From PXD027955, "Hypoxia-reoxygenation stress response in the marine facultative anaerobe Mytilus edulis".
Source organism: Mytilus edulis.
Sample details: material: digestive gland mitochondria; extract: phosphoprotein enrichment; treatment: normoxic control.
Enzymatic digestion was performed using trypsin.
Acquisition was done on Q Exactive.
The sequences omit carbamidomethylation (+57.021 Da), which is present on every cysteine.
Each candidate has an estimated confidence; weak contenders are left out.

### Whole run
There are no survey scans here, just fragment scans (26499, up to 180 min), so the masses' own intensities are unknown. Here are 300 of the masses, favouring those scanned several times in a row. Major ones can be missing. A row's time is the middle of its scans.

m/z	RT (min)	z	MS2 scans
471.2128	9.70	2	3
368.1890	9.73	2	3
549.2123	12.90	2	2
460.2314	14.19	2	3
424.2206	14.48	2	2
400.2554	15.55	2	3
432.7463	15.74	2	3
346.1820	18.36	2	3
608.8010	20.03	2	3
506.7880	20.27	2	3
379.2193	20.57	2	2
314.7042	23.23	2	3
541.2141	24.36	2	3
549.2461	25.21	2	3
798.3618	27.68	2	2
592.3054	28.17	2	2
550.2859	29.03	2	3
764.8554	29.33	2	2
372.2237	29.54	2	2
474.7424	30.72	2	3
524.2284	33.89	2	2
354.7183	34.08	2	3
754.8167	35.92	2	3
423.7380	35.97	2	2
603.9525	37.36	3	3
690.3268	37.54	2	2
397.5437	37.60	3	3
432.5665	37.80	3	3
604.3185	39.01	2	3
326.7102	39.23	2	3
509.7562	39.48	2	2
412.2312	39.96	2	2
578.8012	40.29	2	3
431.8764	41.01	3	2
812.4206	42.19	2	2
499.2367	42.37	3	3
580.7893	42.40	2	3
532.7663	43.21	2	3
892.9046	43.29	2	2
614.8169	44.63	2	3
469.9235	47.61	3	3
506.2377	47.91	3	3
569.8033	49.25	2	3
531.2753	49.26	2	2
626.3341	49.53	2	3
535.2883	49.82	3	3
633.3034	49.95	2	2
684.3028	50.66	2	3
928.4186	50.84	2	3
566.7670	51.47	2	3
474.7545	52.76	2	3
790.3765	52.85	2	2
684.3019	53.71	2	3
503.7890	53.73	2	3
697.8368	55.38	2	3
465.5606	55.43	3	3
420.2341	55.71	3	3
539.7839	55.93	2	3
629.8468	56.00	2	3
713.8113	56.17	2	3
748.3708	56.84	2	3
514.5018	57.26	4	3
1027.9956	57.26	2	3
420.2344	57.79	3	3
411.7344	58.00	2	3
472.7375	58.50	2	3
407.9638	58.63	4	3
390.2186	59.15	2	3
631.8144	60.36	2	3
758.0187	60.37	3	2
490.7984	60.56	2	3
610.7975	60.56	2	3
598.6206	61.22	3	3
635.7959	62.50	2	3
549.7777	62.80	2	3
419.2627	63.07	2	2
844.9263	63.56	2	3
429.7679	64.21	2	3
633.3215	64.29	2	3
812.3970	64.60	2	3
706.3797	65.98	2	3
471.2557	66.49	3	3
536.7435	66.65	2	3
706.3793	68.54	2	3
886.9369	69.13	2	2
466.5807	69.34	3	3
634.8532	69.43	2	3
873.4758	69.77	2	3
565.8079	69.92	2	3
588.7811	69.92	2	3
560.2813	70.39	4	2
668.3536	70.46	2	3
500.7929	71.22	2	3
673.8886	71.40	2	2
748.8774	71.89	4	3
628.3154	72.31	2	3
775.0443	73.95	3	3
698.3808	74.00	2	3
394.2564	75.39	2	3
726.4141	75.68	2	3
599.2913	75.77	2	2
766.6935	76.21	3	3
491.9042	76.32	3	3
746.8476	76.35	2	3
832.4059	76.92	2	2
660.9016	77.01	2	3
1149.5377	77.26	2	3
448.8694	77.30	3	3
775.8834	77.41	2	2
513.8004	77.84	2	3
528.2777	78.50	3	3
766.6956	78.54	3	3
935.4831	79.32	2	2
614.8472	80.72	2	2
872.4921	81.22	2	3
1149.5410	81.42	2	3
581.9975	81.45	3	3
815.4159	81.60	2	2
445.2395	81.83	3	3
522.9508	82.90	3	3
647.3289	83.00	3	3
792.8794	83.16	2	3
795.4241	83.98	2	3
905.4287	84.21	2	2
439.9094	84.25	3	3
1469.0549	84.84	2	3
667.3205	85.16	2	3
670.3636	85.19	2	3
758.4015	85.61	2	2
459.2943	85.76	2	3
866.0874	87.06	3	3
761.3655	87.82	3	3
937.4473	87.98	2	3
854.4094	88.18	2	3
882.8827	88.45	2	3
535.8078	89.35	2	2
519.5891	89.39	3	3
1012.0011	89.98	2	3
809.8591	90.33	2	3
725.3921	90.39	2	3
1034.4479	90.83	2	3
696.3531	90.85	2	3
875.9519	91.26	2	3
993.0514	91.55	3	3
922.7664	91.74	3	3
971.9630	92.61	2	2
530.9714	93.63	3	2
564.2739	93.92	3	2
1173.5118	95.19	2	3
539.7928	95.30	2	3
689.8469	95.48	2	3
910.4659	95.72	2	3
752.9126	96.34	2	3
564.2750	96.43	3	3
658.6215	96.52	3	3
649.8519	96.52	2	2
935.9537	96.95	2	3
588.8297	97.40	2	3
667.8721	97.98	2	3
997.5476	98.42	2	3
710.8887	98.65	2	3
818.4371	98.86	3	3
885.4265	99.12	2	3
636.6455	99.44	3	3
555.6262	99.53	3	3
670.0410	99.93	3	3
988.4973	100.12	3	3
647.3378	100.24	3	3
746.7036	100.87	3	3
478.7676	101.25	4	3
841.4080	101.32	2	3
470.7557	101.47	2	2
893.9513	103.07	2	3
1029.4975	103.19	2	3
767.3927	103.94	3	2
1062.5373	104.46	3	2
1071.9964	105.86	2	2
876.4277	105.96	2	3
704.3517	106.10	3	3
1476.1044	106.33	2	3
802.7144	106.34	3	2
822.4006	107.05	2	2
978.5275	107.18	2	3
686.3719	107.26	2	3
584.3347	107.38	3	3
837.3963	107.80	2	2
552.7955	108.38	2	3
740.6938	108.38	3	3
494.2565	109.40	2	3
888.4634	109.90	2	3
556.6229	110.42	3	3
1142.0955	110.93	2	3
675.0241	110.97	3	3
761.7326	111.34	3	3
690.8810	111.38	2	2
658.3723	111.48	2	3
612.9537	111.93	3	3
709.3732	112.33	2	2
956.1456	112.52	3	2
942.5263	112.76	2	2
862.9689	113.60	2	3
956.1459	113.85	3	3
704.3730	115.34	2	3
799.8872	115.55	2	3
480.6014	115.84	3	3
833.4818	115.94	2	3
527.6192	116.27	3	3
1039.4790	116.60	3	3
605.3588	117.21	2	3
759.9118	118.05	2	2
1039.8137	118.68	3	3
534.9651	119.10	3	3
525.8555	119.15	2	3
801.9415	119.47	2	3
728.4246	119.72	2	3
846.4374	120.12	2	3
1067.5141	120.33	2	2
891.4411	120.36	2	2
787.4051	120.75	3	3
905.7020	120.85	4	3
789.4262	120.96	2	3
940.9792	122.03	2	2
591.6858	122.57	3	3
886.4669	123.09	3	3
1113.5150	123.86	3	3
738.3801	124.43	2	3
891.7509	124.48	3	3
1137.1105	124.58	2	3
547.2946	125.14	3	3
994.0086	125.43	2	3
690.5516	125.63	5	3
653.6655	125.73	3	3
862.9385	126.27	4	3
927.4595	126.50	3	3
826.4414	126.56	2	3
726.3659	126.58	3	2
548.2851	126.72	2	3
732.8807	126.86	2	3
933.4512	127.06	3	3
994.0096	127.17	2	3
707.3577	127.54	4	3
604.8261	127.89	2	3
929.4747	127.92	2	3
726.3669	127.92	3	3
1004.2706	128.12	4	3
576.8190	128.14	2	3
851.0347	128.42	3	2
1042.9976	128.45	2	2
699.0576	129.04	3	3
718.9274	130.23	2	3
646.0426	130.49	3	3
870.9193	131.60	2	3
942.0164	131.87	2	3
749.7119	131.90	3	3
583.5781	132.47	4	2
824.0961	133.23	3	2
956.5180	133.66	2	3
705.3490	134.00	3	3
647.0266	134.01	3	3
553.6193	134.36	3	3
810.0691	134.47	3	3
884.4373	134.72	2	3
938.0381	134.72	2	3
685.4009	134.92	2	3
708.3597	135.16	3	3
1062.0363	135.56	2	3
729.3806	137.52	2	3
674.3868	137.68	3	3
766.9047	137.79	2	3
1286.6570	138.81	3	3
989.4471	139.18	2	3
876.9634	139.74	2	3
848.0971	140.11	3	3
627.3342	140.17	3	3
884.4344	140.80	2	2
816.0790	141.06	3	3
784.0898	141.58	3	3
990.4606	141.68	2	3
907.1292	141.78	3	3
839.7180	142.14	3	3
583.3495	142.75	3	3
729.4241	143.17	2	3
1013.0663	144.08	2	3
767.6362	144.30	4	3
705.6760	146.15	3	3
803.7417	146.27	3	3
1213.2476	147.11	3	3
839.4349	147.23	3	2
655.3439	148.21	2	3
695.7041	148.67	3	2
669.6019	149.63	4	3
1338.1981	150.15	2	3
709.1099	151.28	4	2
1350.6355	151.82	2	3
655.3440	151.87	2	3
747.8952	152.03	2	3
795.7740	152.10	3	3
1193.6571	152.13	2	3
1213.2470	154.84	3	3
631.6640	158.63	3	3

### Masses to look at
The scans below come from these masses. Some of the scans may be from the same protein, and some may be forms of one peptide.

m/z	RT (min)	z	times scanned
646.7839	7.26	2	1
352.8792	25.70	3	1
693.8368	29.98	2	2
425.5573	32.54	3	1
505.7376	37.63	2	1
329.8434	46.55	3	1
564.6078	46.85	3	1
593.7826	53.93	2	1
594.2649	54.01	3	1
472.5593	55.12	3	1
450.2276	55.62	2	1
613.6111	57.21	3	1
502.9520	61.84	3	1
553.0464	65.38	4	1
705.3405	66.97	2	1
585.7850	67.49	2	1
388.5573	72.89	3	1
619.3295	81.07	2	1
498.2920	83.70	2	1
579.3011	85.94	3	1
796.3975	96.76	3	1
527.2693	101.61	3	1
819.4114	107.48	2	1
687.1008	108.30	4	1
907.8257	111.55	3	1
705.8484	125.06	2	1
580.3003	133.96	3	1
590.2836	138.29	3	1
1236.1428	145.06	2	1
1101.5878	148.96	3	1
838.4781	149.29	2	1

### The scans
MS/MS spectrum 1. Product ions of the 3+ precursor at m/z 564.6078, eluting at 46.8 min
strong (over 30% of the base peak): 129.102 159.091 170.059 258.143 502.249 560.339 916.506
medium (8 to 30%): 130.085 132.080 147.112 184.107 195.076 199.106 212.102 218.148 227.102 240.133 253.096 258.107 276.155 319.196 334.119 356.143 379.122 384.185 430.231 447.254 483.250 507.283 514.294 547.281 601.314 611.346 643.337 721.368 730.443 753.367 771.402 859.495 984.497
Best hit: WM(+15.99)M(+15.99)VKPNTAVPEEK
Assignment confidence: very high
Matched peaks:
147.112,y1 +K
276.155,y2 +E
502.249,y4 +PE
601.314,y5 +V
984.497,y9
753.367,y13²⁺
334.119,b2 +WM(+15.99)
129.102,y1-H2O
130.085,y1-NH3
258.143,y2-H2O
721.368,y13-CH4SO²⁺
356.143,int(PEE)
384.185,int(PNTA)
483.250,int(PNTAV)
159.091,imm(W)
Likely also present: NPGEGIIQTAK [z=2] - b2 212.102, y2 218.148, y3 319.196, y4 447.254, y5 560.339, y7 730.443, y9 916.506

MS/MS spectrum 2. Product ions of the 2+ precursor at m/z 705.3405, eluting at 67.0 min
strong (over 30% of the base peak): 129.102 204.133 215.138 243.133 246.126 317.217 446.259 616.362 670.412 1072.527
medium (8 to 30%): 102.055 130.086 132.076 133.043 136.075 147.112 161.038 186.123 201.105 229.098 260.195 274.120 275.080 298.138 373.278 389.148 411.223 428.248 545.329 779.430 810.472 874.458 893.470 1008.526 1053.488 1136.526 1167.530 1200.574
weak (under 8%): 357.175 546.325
Best hit: LENCNYAVELGK
Assignment confidence: very high
Matched peaks:
147.112,y1 +K
204.133,y2 +G
317.217,y3 +L
446.259,y4 +E
545.329,y5 +V
616.362,y6 +A
779.430,y7 +Y
893.470,y8 +N
1167.530,y10 +NC
243.133,b2 +LE
357.175,b3 +N
129.102,y1-H2O
130.086,y1-NH3
186.123,y2-H2O
428.248,y4-H2O
215.138,a2
275.080,int(NC)
102.055,imm(E)
133.043,imm(C(cam))
136.075,imm(Y)
Likely also present: CIDM(+15.99)GM(+15.99)PAEILK [z=2] - y2 260.195, b2 274.120, y3 373.278, b3 389.148, y6 670.412, y10 1136.526

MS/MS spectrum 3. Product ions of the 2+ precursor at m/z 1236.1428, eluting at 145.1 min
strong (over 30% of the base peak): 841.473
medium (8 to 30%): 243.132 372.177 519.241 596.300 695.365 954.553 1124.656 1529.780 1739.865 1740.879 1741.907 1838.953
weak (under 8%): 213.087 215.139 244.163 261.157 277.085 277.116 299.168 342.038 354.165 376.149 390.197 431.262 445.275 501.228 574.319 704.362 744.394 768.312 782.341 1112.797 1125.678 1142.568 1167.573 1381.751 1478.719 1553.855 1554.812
Best hit: ELEFIVGEGDEQGIIPGLEQAVK selected as M+1
Assignment confidence: very high
Matched peaks:
445.275,y4
574.319,y5 +E
841.473,y8 +PGL
954.553,y9 +I
1124.656,y11 +GI
1381.751,y13 +EQ
1739.865,y17
1838.953,y18 +V
243.132,b2 +EL
372.177,b3 +E
519.241,b4 +F
354.165,b3-H2O
501.228,b4-H2O
215.139,a2
261.157,int(FI)
277.116,int(EF)
299.168,int(QGI)
390.197,int(LEF)
596.300,int(PGLEQA)
1740.879,y17 M+1

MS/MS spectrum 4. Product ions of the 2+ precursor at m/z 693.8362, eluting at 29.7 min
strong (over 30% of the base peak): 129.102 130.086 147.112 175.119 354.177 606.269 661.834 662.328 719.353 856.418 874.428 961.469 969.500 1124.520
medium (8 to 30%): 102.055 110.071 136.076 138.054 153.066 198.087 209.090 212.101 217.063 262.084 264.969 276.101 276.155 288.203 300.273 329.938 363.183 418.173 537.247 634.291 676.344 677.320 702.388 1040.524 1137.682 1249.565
Best hit: AGM(+15.99)AALHLNESEK
Assignment confidence: very high
Matched peaks:
147.112,y1 +K
276.155,y2 +E
363.183,y3 +S
606.269,y5 +NE
719.353,y6 +L
856.418,y7 +H
969.500,y8 +L
1040.524,y9 +A
276.101,b3 +AGM(+15.99)
418.173,b5 +AA
129.102,y1-H2O
130.086,y1-NH3
212.101,b3-CH4SO
354.177,b5-CH4SO
661.834,p-CH4SO²⁺
102.055,imm(E)
110.071,imm(H)

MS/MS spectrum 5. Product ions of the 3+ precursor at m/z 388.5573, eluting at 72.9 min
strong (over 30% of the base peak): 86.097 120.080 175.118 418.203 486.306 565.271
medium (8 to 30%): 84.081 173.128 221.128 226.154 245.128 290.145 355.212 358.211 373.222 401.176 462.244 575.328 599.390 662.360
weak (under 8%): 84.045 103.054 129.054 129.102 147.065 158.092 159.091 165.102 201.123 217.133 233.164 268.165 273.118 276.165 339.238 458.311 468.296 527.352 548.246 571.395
Best hit: KPFIIFQDR
Assignment confidence: very high
Matched peaks:
175.118,y1 +R
290.145,y2 +D
418.203,y3 +Q
565.271,y4 +F
226.154,b2 +KP
373.222,b3 +F
486.306,b4 +I
599.390,b5 +I
158.092,y1-NH3
273.118,y2-NH3
401.176,y3-NH3
548.246,y4-NH3
355.212,b3-H2O
468.296,b4-H2O
458.311,a4
571.395,a5
217.133,int(PF-CO)
245.128,int(PF)
358.211,int(PFI)
84.045,imm(Q-NH3)
84.081,imm(K-NH3)
86.097,imm(L/I)
120.080,imm(F)

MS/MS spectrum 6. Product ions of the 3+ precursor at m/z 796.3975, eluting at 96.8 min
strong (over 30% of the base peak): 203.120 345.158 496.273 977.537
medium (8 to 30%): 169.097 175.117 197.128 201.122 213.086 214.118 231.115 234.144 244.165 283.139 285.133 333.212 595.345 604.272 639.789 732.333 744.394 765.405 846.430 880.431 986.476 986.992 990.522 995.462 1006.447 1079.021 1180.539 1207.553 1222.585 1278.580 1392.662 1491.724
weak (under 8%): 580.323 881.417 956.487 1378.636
Best hit: MVNAPVFHVNADDPDAVVYVSK
Assignment confidence: high
Matched peaks:
234.144,y2 +SK
333.212,y3 +V
496.273,y4 +Y
595.345,y5 +V
977.537,y9
1392.662,y13
1491.724,y14 +V
986.476,y18²⁺
1079.021,y20²⁺ +NA
231.115,b2 +MV
345.158,b3 +N
1278.580,b12-NH3
639.789,b12-NH3²⁺
203.120,a2
169.097,int(AP)
197.128,int(PV)
213.086,int(DP)
214.118,int(VN)
283.139,int(NAP)
285.133,int(FH)
580.323,int(PVFHV)

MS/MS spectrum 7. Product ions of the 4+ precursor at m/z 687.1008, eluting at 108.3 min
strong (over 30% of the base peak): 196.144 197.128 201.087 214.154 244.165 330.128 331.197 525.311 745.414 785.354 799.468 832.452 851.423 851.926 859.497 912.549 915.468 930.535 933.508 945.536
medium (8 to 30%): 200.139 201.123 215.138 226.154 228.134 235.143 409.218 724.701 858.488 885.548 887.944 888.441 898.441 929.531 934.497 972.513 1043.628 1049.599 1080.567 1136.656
Best hit: QIANFGGDIKDSEAYSHLLNQISPK
Assignment confidence: high
Matched peaks:
244.165,y2 +PK
331.197,y3 +S
799.468,y7
912.549,y8 +L
1049.599,y9 +H
525.311,y9²⁺
1136.656,y10 +S
851.423,y15²⁺
915.468,y16²⁺ +K
724.701,y20³⁺
226.154,y2-H2O
409.218,b4-H2O
785.354,b8-H2O
898.441,b9-H2O
214.154,a2
200.139,int(LN-CO)
201.087,int(EA)
201.123,int(IS)
228.134,int(LN)
851.926,y15²⁺ M+1

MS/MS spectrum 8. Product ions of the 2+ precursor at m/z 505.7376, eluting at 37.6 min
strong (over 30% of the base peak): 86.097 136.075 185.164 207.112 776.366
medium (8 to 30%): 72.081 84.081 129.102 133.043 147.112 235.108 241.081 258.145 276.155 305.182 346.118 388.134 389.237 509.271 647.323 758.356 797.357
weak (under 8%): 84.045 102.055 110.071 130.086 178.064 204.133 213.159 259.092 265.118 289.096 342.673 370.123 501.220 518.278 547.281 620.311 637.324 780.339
Best hit: AYEEEIEK
Assignment confidence: very high
Matched peaks:
147.112,y1 +K
276.155,y2 +E
389.237,y3 +I
518.278,y4 +E
647.323,y5 +E
776.366,y6 +E
235.108,b2 +AY
129.102,y1-H2O
130.086,y1-NH3
258.145,y2-H2O
758.356,y6-H2O
207.112,a2
241.081,int(EE-H2O)
259.092,int(EE)
370.123,int(EEE-H2O)
388.134,int(EEE)
501.220,int(EEEI)
84.045,imm(E-H2O)
84.081,imm(K-NH3)
86.097,imm(L/I)
102.055,imm(E)
136.075,imm(Y)
Likely also present: VICQGFTGK [z=2] - y2 204.133, b2 213.159, y3 305.182, y5 509.271, y6 637.324, y7 797.357

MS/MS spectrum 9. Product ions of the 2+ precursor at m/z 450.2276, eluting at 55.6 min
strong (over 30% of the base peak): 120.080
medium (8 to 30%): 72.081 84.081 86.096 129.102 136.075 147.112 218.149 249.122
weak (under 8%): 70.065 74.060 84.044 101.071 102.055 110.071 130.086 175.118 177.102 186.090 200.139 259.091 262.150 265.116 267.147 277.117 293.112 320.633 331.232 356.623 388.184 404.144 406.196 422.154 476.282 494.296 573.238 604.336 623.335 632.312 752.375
Best hit: FEEYLAK
Assignment confidence: very high
Matched peaks:
147.112,y1 +K
218.149,y2 +A
331.232,y3 +L
494.296,y4 +Y
623.335,y5 +E
752.375,y6 +E
277.117,b2 +FE
129.102,y1-H2O
130.086,y1-NH3
200.139,y2-H2O
476.282,y4-H2O
249.122,a2
259.091,int(EE)
265.116,int(EY-CO)
293.112,int(EY)
388.184,int(EYL-H2O)
404.144,int(EEY-H2O)
406.196,int(EYL)
422.154,int(EEY)
84.044,imm(E-H2O)
84.081,imm(K-NH3)
86.096,imm(L/I)
102.055,imm(E)
120.080,imm(F)
136.075,imm(Y)

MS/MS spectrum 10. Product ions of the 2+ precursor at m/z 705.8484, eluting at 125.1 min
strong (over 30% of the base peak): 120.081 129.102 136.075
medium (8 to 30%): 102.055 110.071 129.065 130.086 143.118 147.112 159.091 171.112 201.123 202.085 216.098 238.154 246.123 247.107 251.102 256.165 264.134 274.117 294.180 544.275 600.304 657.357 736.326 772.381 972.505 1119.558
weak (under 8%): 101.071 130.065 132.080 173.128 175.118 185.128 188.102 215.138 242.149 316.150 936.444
Best hit: QYFSLDISYFK
Assignment confidence: very high
Matched peaks:
147.112,y1 +K
294.180,y2 +F
544.275,y4 +SY
657.357,y5 +I
772.381,y6 +D
972.505,y8 +SL
1119.558,y9 +F
129.102,y1-H2O
130.086,y1-NH3
274.117,b2-H2O
736.326,b6-H2O
936.444,b8-H2O
101.071,a1
264.134,a2
173.128,int(SL-CO)
201.123,int(SL)
251.102,int(SY)
316.150,int(SLD)
120.081,imm(F)
136.075,imm(Y)

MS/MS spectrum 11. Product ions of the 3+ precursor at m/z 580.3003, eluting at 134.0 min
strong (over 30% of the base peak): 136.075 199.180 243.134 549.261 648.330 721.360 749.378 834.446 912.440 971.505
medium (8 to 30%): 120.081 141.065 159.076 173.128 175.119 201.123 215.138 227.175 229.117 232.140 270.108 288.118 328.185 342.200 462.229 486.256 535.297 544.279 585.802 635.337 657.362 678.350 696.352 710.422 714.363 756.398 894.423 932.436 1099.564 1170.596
Best hit: GTEVVDLIYTVSTEGR
Assignment confidence: very high
Matched peaks:
175.119,y1 +R
232.140,y2 +G
462.229,y4 +TE
549.261,y5 +S
648.330,y6 +V
749.378,y7 +T
912.440,y8 +Y
159.076,b2 +GT
288.118,b3 +E
486.256,b5 +VV
714.363,b7 +DL
894.423,y8-H2O
141.065,b2-H2O
270.108,b3-H2O
696.352,b7-H2O
173.128,int(TV-CO)
201.123,int(TV)
229.117,int(EV)
328.185,int(EVV)
342.200,int(DLI)
136.075,imm(Y)
Likely also present: LILEVAQHLGENFVR [z=3] - b2 227.175, y4 535.297, y6 721.360, y7 834.446, y8 971.505, y9 1099.564, y10 1170.596

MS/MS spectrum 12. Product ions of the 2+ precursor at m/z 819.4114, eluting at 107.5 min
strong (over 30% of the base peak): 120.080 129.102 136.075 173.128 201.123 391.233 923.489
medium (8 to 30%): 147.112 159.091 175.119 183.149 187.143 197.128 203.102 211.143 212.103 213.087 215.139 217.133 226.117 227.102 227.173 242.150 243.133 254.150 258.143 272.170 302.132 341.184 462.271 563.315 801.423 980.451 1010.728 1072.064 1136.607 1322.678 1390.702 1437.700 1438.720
Best hit: TVDGENVFNVTAPFK
Assignment confidence: very high
Matched peaks:
147.112,y1 +K
391.233,y3 +PF
462.271,y4 +A
563.315,y5 +T
923.489,y8 +FNV
1136.607,y10 +NV
1322.678,y12 +GE
1437.700,y13 +D
201.123,b2 +TV
129.102,y1-H2O
173.128,a2
120.080,imm(F)

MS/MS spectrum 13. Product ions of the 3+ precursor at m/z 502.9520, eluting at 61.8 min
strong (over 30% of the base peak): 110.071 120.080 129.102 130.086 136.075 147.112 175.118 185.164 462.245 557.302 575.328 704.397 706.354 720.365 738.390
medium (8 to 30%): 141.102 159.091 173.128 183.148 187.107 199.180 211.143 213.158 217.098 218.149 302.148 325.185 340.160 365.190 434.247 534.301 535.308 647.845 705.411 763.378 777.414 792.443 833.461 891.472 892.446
Best hit: IVPLNHLYPNQAK
Assignment confidence: very high
Matched peaks:
147.112,y1 +K
218.149,y2 +A
557.302,y5 +PNQ
720.365,y6 +Y
647.845,y11²⁺
213.158,b2 +IV
129.102,y1-H2O
130.086,y1-NH3
185.164,a2
325.185,int(PLN)
340.160,int(PNQ)
365.190,int(LNH)
462.245,int(PLNH)
575.328,int(PLNHL)
738.390,int(PLNHLY)
110.071,imm(H)
136.075,imm(Y)

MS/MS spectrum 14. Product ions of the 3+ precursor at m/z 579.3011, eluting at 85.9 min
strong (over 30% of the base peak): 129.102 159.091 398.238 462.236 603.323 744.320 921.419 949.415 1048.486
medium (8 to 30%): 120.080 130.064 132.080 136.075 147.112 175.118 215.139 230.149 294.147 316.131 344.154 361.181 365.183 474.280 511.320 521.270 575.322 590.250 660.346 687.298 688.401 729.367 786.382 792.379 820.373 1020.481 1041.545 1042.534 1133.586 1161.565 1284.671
Best hit: RFGLEGCEVLIPAM(+15.99)K
Assignment confidence: very high
Matched peaks:
147.112,y1 +K
294.147,y2 +M(+15.99)
365.183,y3 +A
462.236,y4 +P
575.322,y5 +I
688.401,y6 +L
474.280,b4
603.323,b5 +E
660.346,b6 +G
820.373,b7 +C
949.415,b8 +E
1048.486,b9 +V
1161.565,b10 +L
129.102,y1-H2O
398.238,y4-CH4SO
511.320,y5-CH4SO
786.382,b14-H2O²⁺
792.379,a7
921.419,a8
316.131,int(PAM(+15.99))
120.080,imm(F)
Likely also present: TKEPHTYLAIEWVGPNDGER [z=4] - y1 175.118, b2 230.149, y3 361.181, y5 590.250, y6 687.298, y7 744.320

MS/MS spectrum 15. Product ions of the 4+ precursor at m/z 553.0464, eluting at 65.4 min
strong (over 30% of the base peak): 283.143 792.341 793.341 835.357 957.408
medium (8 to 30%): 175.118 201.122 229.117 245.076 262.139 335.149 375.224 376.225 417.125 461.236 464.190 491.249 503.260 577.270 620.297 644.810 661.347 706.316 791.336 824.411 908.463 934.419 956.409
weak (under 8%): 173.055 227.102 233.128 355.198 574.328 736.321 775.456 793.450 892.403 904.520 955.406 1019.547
Best hit: KLDRPPLTPEKVEEIECR
Assignment confidence: very high
Matched peaks:
175.118,y1 +R
335.149,y2 +C
464.190,y3 +E
577.270,y4 +I
706.316,y5 +E
835.357,y6 +E
934.419,y7 +V
644.810,y10²⁺ +PEK
574.328,b10²⁺
904.520,b8-NH3
355.198,int(PEK)

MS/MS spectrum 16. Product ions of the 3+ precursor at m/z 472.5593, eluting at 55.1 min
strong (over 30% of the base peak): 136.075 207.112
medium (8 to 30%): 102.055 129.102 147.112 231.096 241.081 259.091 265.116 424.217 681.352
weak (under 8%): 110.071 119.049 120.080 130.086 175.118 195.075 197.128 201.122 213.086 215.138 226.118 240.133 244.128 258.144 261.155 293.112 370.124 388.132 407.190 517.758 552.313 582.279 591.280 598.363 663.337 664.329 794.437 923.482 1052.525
Compared with scan 8, this peptide measures about 405.20 Da heavier. Recurring here: that scan's y1. Shifted by that mass: that scan's y2 to 681.352 (y5 here), y3 to 794.437 (y6 here), y4 to 923.482 (y7 here), y5 to 1052.525 (y8 here).
Best hit: AYEEEIEKYNK
Assignment confidence: very high
Matched peaks:
147.112,y1 +K
261.155,y2 +N
424.217,y3 +Y
552.313,y4 +K
681.352,y5 +E
794.437,y6 +I
923.482,y7 +E
1052.525,y8 +E
591.280,y9²⁺ +E
129.102,y1-H2O
130.086,y1-NH3
244.128,y2-NH3
407.190,y3-NH3
663.337,y5-H2O
664.329,y5-NH3
517.758,y8-H2O²⁺
582.279,y9-H2O²⁺
207.112,a2
231.096,int(EE-CO)
240.133,int(EK-H2O)
241.081,int(EE-H2O)
258.144,int(EK)
259.091,int(EE)
265.116,int(YE-CO)
293.112,int(YE)
370.124,int(EEE-H2O)
388.132,int(EEE)
102.055,imm(E)
136.075,imm(Y)

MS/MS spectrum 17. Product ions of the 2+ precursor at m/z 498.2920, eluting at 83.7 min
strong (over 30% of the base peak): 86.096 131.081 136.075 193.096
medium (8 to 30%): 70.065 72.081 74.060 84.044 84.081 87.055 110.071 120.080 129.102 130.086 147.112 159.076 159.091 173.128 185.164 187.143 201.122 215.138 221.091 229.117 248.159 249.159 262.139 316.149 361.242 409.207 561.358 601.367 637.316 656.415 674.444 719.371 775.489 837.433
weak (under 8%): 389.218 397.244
Best hit: GYTLSLLTK
Assignment confidence: very high
Matched peaks:
147.112,y1 +K
248.159,y2 +T
361.242,y3 +L
561.358,y5 +SL
674.444,y6 +L
775.489,y7 +T
221.091,b2 +GY
129.102,y1-H2O
130.086,y1-NH3
193.096,a2
173.128,int(LS-CO)
187.143,int(TL-CO)
201.122,int(LS)
215.138,int(TL)
74.060,imm(T)
84.081,imm(K-NH3)
86.096,imm(L/I)
136.075,imm(Y)

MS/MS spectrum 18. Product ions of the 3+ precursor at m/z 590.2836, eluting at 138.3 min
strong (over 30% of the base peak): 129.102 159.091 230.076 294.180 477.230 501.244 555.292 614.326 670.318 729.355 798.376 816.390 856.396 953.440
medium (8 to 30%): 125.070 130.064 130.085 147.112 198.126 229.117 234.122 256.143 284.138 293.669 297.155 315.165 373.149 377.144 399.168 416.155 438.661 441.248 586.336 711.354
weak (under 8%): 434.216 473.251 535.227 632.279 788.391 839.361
Best hit: KGEWLDSPWDNFFK
Assignment confidence: very high
Matched peaks:
147.112,y1 +K
294.180,y2 +F
441.248,y3 +F
555.292,y4 +N
670.318,y5 +D
856.396,y6 +W
953.440,y7 +P
477.230,y7²⁺
315.165,b3 +KGE
501.244,b4 +W
614.326,b5 +L
729.355,b6 +D
816.390,b7 +S
129.102,y1-H2O
130.085,y1-NH3
839.361,y6-NH3
297.155,b3-H2O
798.376,b7-H2O
473.251,a4
586.336,a5
788.391,a7
229.117,int(LD)
230.076,int(DN)
256.143,int(PW-CO)
284.138,int(PW)
373.149,int(GEW)
377.144,int(DNF)
416.155,int(WDN)
159.091,imm(W)

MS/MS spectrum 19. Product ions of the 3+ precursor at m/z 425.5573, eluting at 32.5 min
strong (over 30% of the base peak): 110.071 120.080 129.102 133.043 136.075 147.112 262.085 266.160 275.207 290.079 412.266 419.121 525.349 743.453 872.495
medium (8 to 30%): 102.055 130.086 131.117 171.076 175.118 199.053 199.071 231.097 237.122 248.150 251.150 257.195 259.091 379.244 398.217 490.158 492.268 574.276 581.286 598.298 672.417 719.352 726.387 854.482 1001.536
Best hit: ICEEAFIHKK
Assignment confidence: very high
Matched peaks:
147.112,y1 +K
275.207,y2 +K
412.266,y3 +H
525.349,y4 +I
672.417,y5 +F
743.453,y6 +A
872.495,y7 +E
1001.536,y8 +E
581.286,y9²⁺ +C
129.102,y1-H2O
130.086,y1-NH3
257.195,y2-H2O
854.482,y7-H2O
492.268,y8-H2O²⁺
231.097,int(EE-CO)
251.150,int(IH)
259.091,int(EE)
262.085,int(CE-CO)
266.160,int(HK)
290.079,int(CE)
379.244,int(IHK)
398.217,int(FIH)
419.121,int(CEE)
490.158,int(CEEA)
102.055,imm(E)
110.071,imm(H)
120.080,imm(F)
133.043,imm(C(cam))

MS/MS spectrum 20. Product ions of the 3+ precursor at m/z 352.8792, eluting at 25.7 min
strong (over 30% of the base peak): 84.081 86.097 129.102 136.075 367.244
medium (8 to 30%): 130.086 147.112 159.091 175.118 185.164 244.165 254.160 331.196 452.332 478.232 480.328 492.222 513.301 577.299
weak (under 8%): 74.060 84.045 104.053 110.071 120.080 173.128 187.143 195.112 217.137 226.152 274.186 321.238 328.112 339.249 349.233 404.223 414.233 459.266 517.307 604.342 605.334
Best hit: RPLIVM(+15.99)SPK
Assignment confidence: very high
Matched peaks:
147.112,y1 +K
74.060,y1²⁺
244.165,y2 +P
331.196,y3 +S
478.232,y4 +M(+15.99)
577.299,y5 +V
254.160,b2 +RP
367.244,b3 +L
480.328,b4 +I
129.102,y1-H2O
130.086,y1-NH3
226.152,y2-H2O
414.233,y4-CH4SO
513.301,y5-CH4SO
349.233,b3-H2O
175.118,b3-H2O²⁺
339.249,a3
452.332,a4
84.081,imm(K-NH3)
86.097,imm(L/I)
104.053,imm(M)

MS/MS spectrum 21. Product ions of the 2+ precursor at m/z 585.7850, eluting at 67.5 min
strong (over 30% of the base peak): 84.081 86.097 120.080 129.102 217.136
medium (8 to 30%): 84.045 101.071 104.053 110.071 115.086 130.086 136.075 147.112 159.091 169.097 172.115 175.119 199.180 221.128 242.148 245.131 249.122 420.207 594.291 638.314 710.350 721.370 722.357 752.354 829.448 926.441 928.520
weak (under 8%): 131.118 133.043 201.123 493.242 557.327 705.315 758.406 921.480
Best hit: MLGFQTSCVK
Assignment confidence: very high
Matched peaks:
147.112,y1 +K
493.242,y4 +SCV
594.291,y5 +T
722.357,y6 +Q
926.441,y8 +GF
245.131,b2 +ML
129.102,y1-H2O
130.086,y1-NH3
705.315,y6-NH3
217.136,a2
84.045,imm(Q-NH3)
84.081,imm(K-NH3)
86.097,imm(L/I)
101.071,imm(Q)
104.053,imm(M)
120.080,imm(F)
133.043,imm(C(cam))

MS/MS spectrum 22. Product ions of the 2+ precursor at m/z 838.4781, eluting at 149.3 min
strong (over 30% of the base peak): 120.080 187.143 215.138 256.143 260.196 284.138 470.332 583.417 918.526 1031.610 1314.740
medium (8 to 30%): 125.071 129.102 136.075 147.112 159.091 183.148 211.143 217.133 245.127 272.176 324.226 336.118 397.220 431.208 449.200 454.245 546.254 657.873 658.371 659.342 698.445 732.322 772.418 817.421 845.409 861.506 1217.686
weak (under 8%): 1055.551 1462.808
Best hit: TLFPWIGYDLPILK
Assignment confidence: very high
Matched peaks:
147.112,y1 +K
260.196,y2 +L
470.332,y4 +PI
583.417,y5 +L
698.445,y6 +D
861.506,y7 +Y
918.526,y8 +G
1031.610,y9 +I
1217.686,y10 +W
1314.740,y11 +P
657.873,y11²⁺
215.138,b2 +TL
129.102,y1-H2O
187.143,a2
183.148,int(LP-CO)
211.143,int(LP)
217.133,int(FP-CO)
245.127,int(FP)
256.143,int(PW-CO)
284.138,int(PW)
324.226,int(LPI)
336.118,int(GYD)
397.220,int(PWI)
431.208,int(FPW)
449.200,int(IGYD)
454.245,int(PWIG)
120.080,imm(F)
136.075,imm(Y)
159.091,imm(W)
658.371,y11²⁺ M+1

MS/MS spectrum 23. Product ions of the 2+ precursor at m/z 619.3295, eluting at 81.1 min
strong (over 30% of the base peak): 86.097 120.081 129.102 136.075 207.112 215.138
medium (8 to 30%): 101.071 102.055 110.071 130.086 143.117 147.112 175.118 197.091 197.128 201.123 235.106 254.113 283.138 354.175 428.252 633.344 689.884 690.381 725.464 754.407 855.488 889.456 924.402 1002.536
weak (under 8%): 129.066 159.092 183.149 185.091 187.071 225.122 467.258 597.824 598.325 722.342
Best hit: SFLDAVEEAKK selected as M+1
Assignment confidence: low
Matched peaks:
147.112,y1 +K
889.456,y8
1002.536,y9 +L
235.106,b2 +SF
129.102,y1-H2O
130.086,y1-NH3
207.112,a2
86.097,imm(L/I)
102.055,imm(E)
120.081,imm(F)

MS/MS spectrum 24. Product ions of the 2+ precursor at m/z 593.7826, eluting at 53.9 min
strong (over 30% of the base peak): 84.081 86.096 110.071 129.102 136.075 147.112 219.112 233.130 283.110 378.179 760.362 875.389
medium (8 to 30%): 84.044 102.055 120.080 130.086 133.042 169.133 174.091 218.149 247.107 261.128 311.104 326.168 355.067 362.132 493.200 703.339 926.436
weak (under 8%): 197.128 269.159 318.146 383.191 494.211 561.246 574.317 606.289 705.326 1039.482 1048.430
Compared with scan 21, the neutral mass is about 16.00 Da heavier. Recurring here: that scan's y1 and y8. Shifted by that mass: that scan's b2 to 261.128.
Best hit: M(+15.99)LGFQTSCVK
Assignment confidence: high
Matched peaks:
147.112,y1 +K
926.436,y8
261.128,b2 +M(+15.99)L
318.146,b3 +G
129.102,y1-H2O
130.086,y1-NH3
705.326,y6-NH3
197.128,b2-CH4SO
233.130,a2
84.044,imm(Q-NH3)
84.081,imm(K-NH3)
86.096,imm(L/I)
120.080,imm(F)
133.042,imm(C(cam))
Likely also present: M(+15.99)YDGPLDCAK [z=2] - y2 218.149, b2 311.104, y3 378.179, y5 606.289, y7 760.362, y8 875.389

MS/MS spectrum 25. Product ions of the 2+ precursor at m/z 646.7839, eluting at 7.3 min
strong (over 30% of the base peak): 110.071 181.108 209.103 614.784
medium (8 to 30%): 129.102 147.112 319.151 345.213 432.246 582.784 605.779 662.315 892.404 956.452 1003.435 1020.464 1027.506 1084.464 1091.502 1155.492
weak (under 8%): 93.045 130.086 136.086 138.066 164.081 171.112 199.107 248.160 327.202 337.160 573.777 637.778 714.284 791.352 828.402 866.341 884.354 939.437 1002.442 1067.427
Best hit: HAQTEM(+15.99)M(+15.99)SPTK
Assignment confidence: very high
Matched peaks:
147.112,y1 +K
248.160,y2 +T
345.213,y3 +P
432.246,y4 +S
1084.464,y9
1155.492,y10 +A
209.103,b2 +HA
337.160,b3 +Q
714.284,b6 +TEM(+15.99)
129.102,y1-H2O
130.086,y1-NH3
327.202,y3-H2O
662.315,y6-CH4SO
892.404,y8-CH4SO
1020.464,y9-CH4SO
1067.427,y9-NH3
1091.502,y10-CH4SO
319.151,b3-H2O
884.354,b8-CH4SO
181.108,a2
614.784,p-CH4SO²⁺
637.778,p-H2O²⁺
171.112,int(PT-CO)
199.107,int(PT)
110.071,imm(H)

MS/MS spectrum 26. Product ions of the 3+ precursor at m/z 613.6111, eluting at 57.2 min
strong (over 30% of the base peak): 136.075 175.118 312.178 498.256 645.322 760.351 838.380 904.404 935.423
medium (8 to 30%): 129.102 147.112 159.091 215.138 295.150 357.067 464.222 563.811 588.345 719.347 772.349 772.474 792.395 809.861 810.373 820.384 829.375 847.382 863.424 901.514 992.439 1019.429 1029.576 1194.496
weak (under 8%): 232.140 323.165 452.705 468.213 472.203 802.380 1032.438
Best hit: YGSRPTGTDGSDFWHR
Assignment confidence: very high
Matched peaks:
175.118,y1 +R
312.178,y2 +H
498.256,y3 +W
645.322,y4 +F
323.165,y4²⁺
760.351,y5 +D
847.382,y6 +S
904.404,y7 +G
452.705,y7²⁺
1019.429,y8 +D
809.861,y14²⁺
838.380,y15²⁺ +G
464.222,b4
719.347,b7 +PTG
935.423,b9 +TD
468.213,b9²⁺
992.439,b10 +G
1194.496,b12 +SD
295.150,y2-NH3
829.375,y6-H2O
802.380,b8-H2O
472.203,int(PTGTD)
136.075,imm(Y)
159.091,imm(W)

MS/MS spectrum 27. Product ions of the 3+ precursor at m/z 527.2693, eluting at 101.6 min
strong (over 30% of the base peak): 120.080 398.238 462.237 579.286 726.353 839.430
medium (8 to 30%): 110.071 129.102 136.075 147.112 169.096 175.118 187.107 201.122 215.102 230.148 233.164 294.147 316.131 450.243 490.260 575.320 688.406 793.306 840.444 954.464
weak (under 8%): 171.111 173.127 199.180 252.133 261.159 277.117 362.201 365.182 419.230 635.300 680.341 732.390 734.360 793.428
Relative to scan 14, the neutral mass is about 156.10 Da lighter. Shared peaks include that scan's y1, y2, y3, y4, y5 and y6.
Best hit: FGLEGCEVLIPAM(+15.99)K
Assignment confidence: very high
Matched peaks:
147.112,y1 +K
294.147,y2 +M(+15.99)
365.182,y3 +A
462.237,y4 +P
575.320,y5 +I
688.406,y6 +L
129.102,y1-H2O
230.148,y2-CH4SO
277.117,y2-NH3
398.238,y4-CH4SO
450.243,y8-NH3²⁺
316.131,int(PAM(+15.99))
120.080,imm(F)

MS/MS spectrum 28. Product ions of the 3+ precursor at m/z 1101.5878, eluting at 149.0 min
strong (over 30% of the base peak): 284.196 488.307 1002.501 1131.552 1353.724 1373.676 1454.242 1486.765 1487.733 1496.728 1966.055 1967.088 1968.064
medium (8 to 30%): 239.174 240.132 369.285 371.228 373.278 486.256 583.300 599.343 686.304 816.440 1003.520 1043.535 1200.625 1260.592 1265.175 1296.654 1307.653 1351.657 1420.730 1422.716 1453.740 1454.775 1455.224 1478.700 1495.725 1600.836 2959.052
Best hit: IGLLSDINLM(+15.99)NHPGLVLLLEEGEEQADLLK
Assignment confidence: high
Matched peaks:
373.278,y3 +LLK
488.307,y4 +D
816.440,y7 +EQA
1002.501,y9 +GE
1131.552,y10 +E
1260.592,y11 +E
1373.676,y12 +L
1486.765,y13 +L
1966.055,y18
1453.740,y26²⁺
284.196,b3 +IGL
599.343,b6 +LSD
1200.625,b11
371.228,int(GLLS)
1454.242,y26²⁺ M+1

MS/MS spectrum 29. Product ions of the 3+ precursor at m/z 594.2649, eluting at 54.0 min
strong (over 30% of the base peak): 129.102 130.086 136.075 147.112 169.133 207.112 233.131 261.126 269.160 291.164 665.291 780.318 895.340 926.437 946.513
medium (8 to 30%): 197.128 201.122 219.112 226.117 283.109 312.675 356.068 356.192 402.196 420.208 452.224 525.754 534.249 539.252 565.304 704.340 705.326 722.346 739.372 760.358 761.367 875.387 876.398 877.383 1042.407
Best hit: HKDAISSFDDMNEGSK
Assignment confidence: very high
Matched peaks:
147.112,y1 +K
291.164,y3 +GS
420.208,y4 +E
534.249,y5 +N
665.291,y6 +M
780.318,y7 +D
895.340,y8 +D
1042.407,y9 +F
452.224,b4
565.304,b5 +I
739.372,b7 +SS
129.102,y1-H2O
130.086,y1-NH3
402.196,y4-H2O
722.346,b7-NH3

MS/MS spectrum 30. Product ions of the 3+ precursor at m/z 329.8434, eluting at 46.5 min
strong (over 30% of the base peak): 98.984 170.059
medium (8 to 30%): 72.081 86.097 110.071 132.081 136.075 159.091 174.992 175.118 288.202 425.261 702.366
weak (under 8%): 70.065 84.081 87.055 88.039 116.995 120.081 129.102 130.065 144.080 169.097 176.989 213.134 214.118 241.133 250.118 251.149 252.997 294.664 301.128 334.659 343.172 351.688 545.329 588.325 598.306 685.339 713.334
Best hit: WVNYHLR
Assignment confidence: very high
Matched peaks:
175.118,y1 +R
288.202,y2 +L
425.261,y3 +H
213.134,y3²⁺
588.325,y4 +Y
294.664,y4²⁺
702.366,y5 +N
351.688,y5²⁺
685.339,y5-NH3
343.172,y5-NH3²⁺
72.081,imm(V)
86.097,imm(L/I)
87.055,imm(N)
110.071,imm(H)
136.075,imm(Y)
159.091,imm(W)

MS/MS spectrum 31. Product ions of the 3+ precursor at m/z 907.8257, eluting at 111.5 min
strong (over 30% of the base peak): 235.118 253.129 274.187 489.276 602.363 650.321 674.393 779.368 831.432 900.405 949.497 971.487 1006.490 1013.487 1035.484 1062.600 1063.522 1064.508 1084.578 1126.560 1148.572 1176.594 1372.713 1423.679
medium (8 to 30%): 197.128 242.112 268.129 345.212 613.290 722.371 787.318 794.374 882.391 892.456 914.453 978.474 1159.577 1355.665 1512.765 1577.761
Best hit: no reliable match

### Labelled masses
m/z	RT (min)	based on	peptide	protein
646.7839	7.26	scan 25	HAQTEM(+15.99)M(+15.99)SPTK	Uncharacterized protein (A0A8S3U9A4)
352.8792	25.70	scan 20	RPLIVM(+15.99)SPK	oxoglutarate dehydrogenase (succinyl-transferring) (A0A8S3TLU8)
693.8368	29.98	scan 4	AGM(+15.99)AALHLNESEK	long-chain-fatty-acid--CoA ligase (A0A8S3R9D1)
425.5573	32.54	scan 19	ICEEAFIHKK	oxoglutarate dehydrogenase (succinyl-transferring) (A0A8S3TLU8)
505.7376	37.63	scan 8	AYEEEIEK	oxoglutarate dehydrogenase (succinyl-transferring) (A0A8S3TLU8)
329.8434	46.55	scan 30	WVNYHLR	PLS3 (A0A8S3RSA0)
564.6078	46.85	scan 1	WM(+15.99)M(+15.99)VKPNTAVPEEK	oxoglutarate dehydrogenase (succinyl-transferring) (A0A8S3TLU8)
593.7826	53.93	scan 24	M(+15.99)LGFQTSCVK	Uncharacterized protein (A0A8S3U9A4)
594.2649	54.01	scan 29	HKDAISSFDDMNEGSK	oxoglutarate dehydrogenase (succinyl-transferring) (A0A8S3TLU8)
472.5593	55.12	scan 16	AYEEEIEKYNK	oxoglutarate dehydrogenase (succinyl-transferring) (A0A8S3TLU8)
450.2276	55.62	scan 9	FEEYLAK	oxoglutarate dehydrogenase (succinyl-transferring) (A0A8S3TLU8)
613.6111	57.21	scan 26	YGSRPTGTDGSDFWHR	Protein jagunal (A0A8S3RRK7)
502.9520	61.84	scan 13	IVPLNHLYPNQAK	oxoglutarate dehydrogenase (succinyl-transferring) (A0A8S3TLU8)
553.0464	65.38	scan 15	KLDRPPLTPEKVEEIECR	Uncharacterized protein (A0A8S3U9A4)
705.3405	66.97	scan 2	LENCNYAVELGK	PLS3 (A0A8S3RSA0)
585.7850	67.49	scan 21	MLGFQTSCVK	Uncharacterized protein (A0A8S3U9A4)
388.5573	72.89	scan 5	KPFIIFQDR	long-chain-fatty-acid--CoA ligase (A0A8S3R9D1)
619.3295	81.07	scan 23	SFLDAVEEAKK selected as M+1 (uncertain)	TROVE2 (A0A8S3SZ51), if the peptide is right
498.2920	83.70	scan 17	GYTLSLLTK	PLS3 (A0A8S3RSA0)
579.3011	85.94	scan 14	RFGLEGCEVLIPAM(+15.99)K	oxoglutarate dehydrogenase (succinyl-transferring) (A0A8S3TLU8)
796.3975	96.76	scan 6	MVNAPVFHVNADDPDAVVYVSK	oxoglutarate dehydrogenase (succinyl-transferring) (A0A8S3TLU8)
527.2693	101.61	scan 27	FGLEGCEVLIPAM(+15.99)K	oxoglutarate dehydrogenase (succinyl-transferring) (A0A8S3TLU8)
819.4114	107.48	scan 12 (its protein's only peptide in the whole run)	TVDGENVFNVTAPFK	Transglutaminase-like domain-containing protein (A0A8S3V0L3) (rests on one peptide)
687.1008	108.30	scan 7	QIANFGGDIKDSEAYSHLLNQISPK	PLS3 (A0A8S3RSA0)
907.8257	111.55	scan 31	unlabelled	-
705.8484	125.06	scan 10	QYFSLDISYFK	COP9 signalosome complex subunit 5 (A0A8S3V759)
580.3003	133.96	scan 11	GTEVVDLIYTVSTEGR	TROVE2 (A0A8S3SZ51)
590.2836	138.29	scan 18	KGEWLDSPWDNFFK	oxoglutarate dehydrogenase (succinyl-transferring) (A0A8S3TLU8)
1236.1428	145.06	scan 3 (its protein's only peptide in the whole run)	ELEFIVGEGDEQGIIPGLEQAVK selected as M+1	peptidylprolyl isomerase (A0A8S3RIT4) (rests on one peptide)
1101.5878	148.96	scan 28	IGLLSDINLM(+15.99)NHPGLVLLLEEGEEQADLLK	PLS3 (A0A8S3RSA0)
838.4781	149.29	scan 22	TLFPWIGYDLPILK	long-chain-fatty-acid--CoA ligase (A0A8S3R9D1)

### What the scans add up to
- Scans 1, 6, 8, 9, 13, 14, 16, 18, 19, 20, 27 and 29: 12 peptides of oxoglutarate dehydrogenase (succinyl-transferring) (MEDL_47223, A0A8S3TLU8). These scans cover residues 18-24, 31-45, 221-242, 308-328, 332-345, 354-367, 453-465, 604-612 and 617-632 of its 774 residues.
- Scans 2, 7, 17, 28 and 30: 5 peptides of PLS3 (MEDL_23495, A0A8S3RSA0). These scans cover residues 45-74, 84-90, 97-121, 259-270 and 302-310 of its 433 residues.
- Scans 4, 5 and 22: 3 peptides of long-chain-fatty-acid--CoA ligase (MEDL_19201, A0A8S3R9D1). These scans cover residues 26-39, 72-80 and 513-525 of its 610 residues.
- Scans 15, 21, 24 and 25: 3 peptides of Uncharacterized protein (MEDL_52390, A0A8S3U9A4). These scans cover residues 115-125, 198-215 and 239-248 of its 353 residues.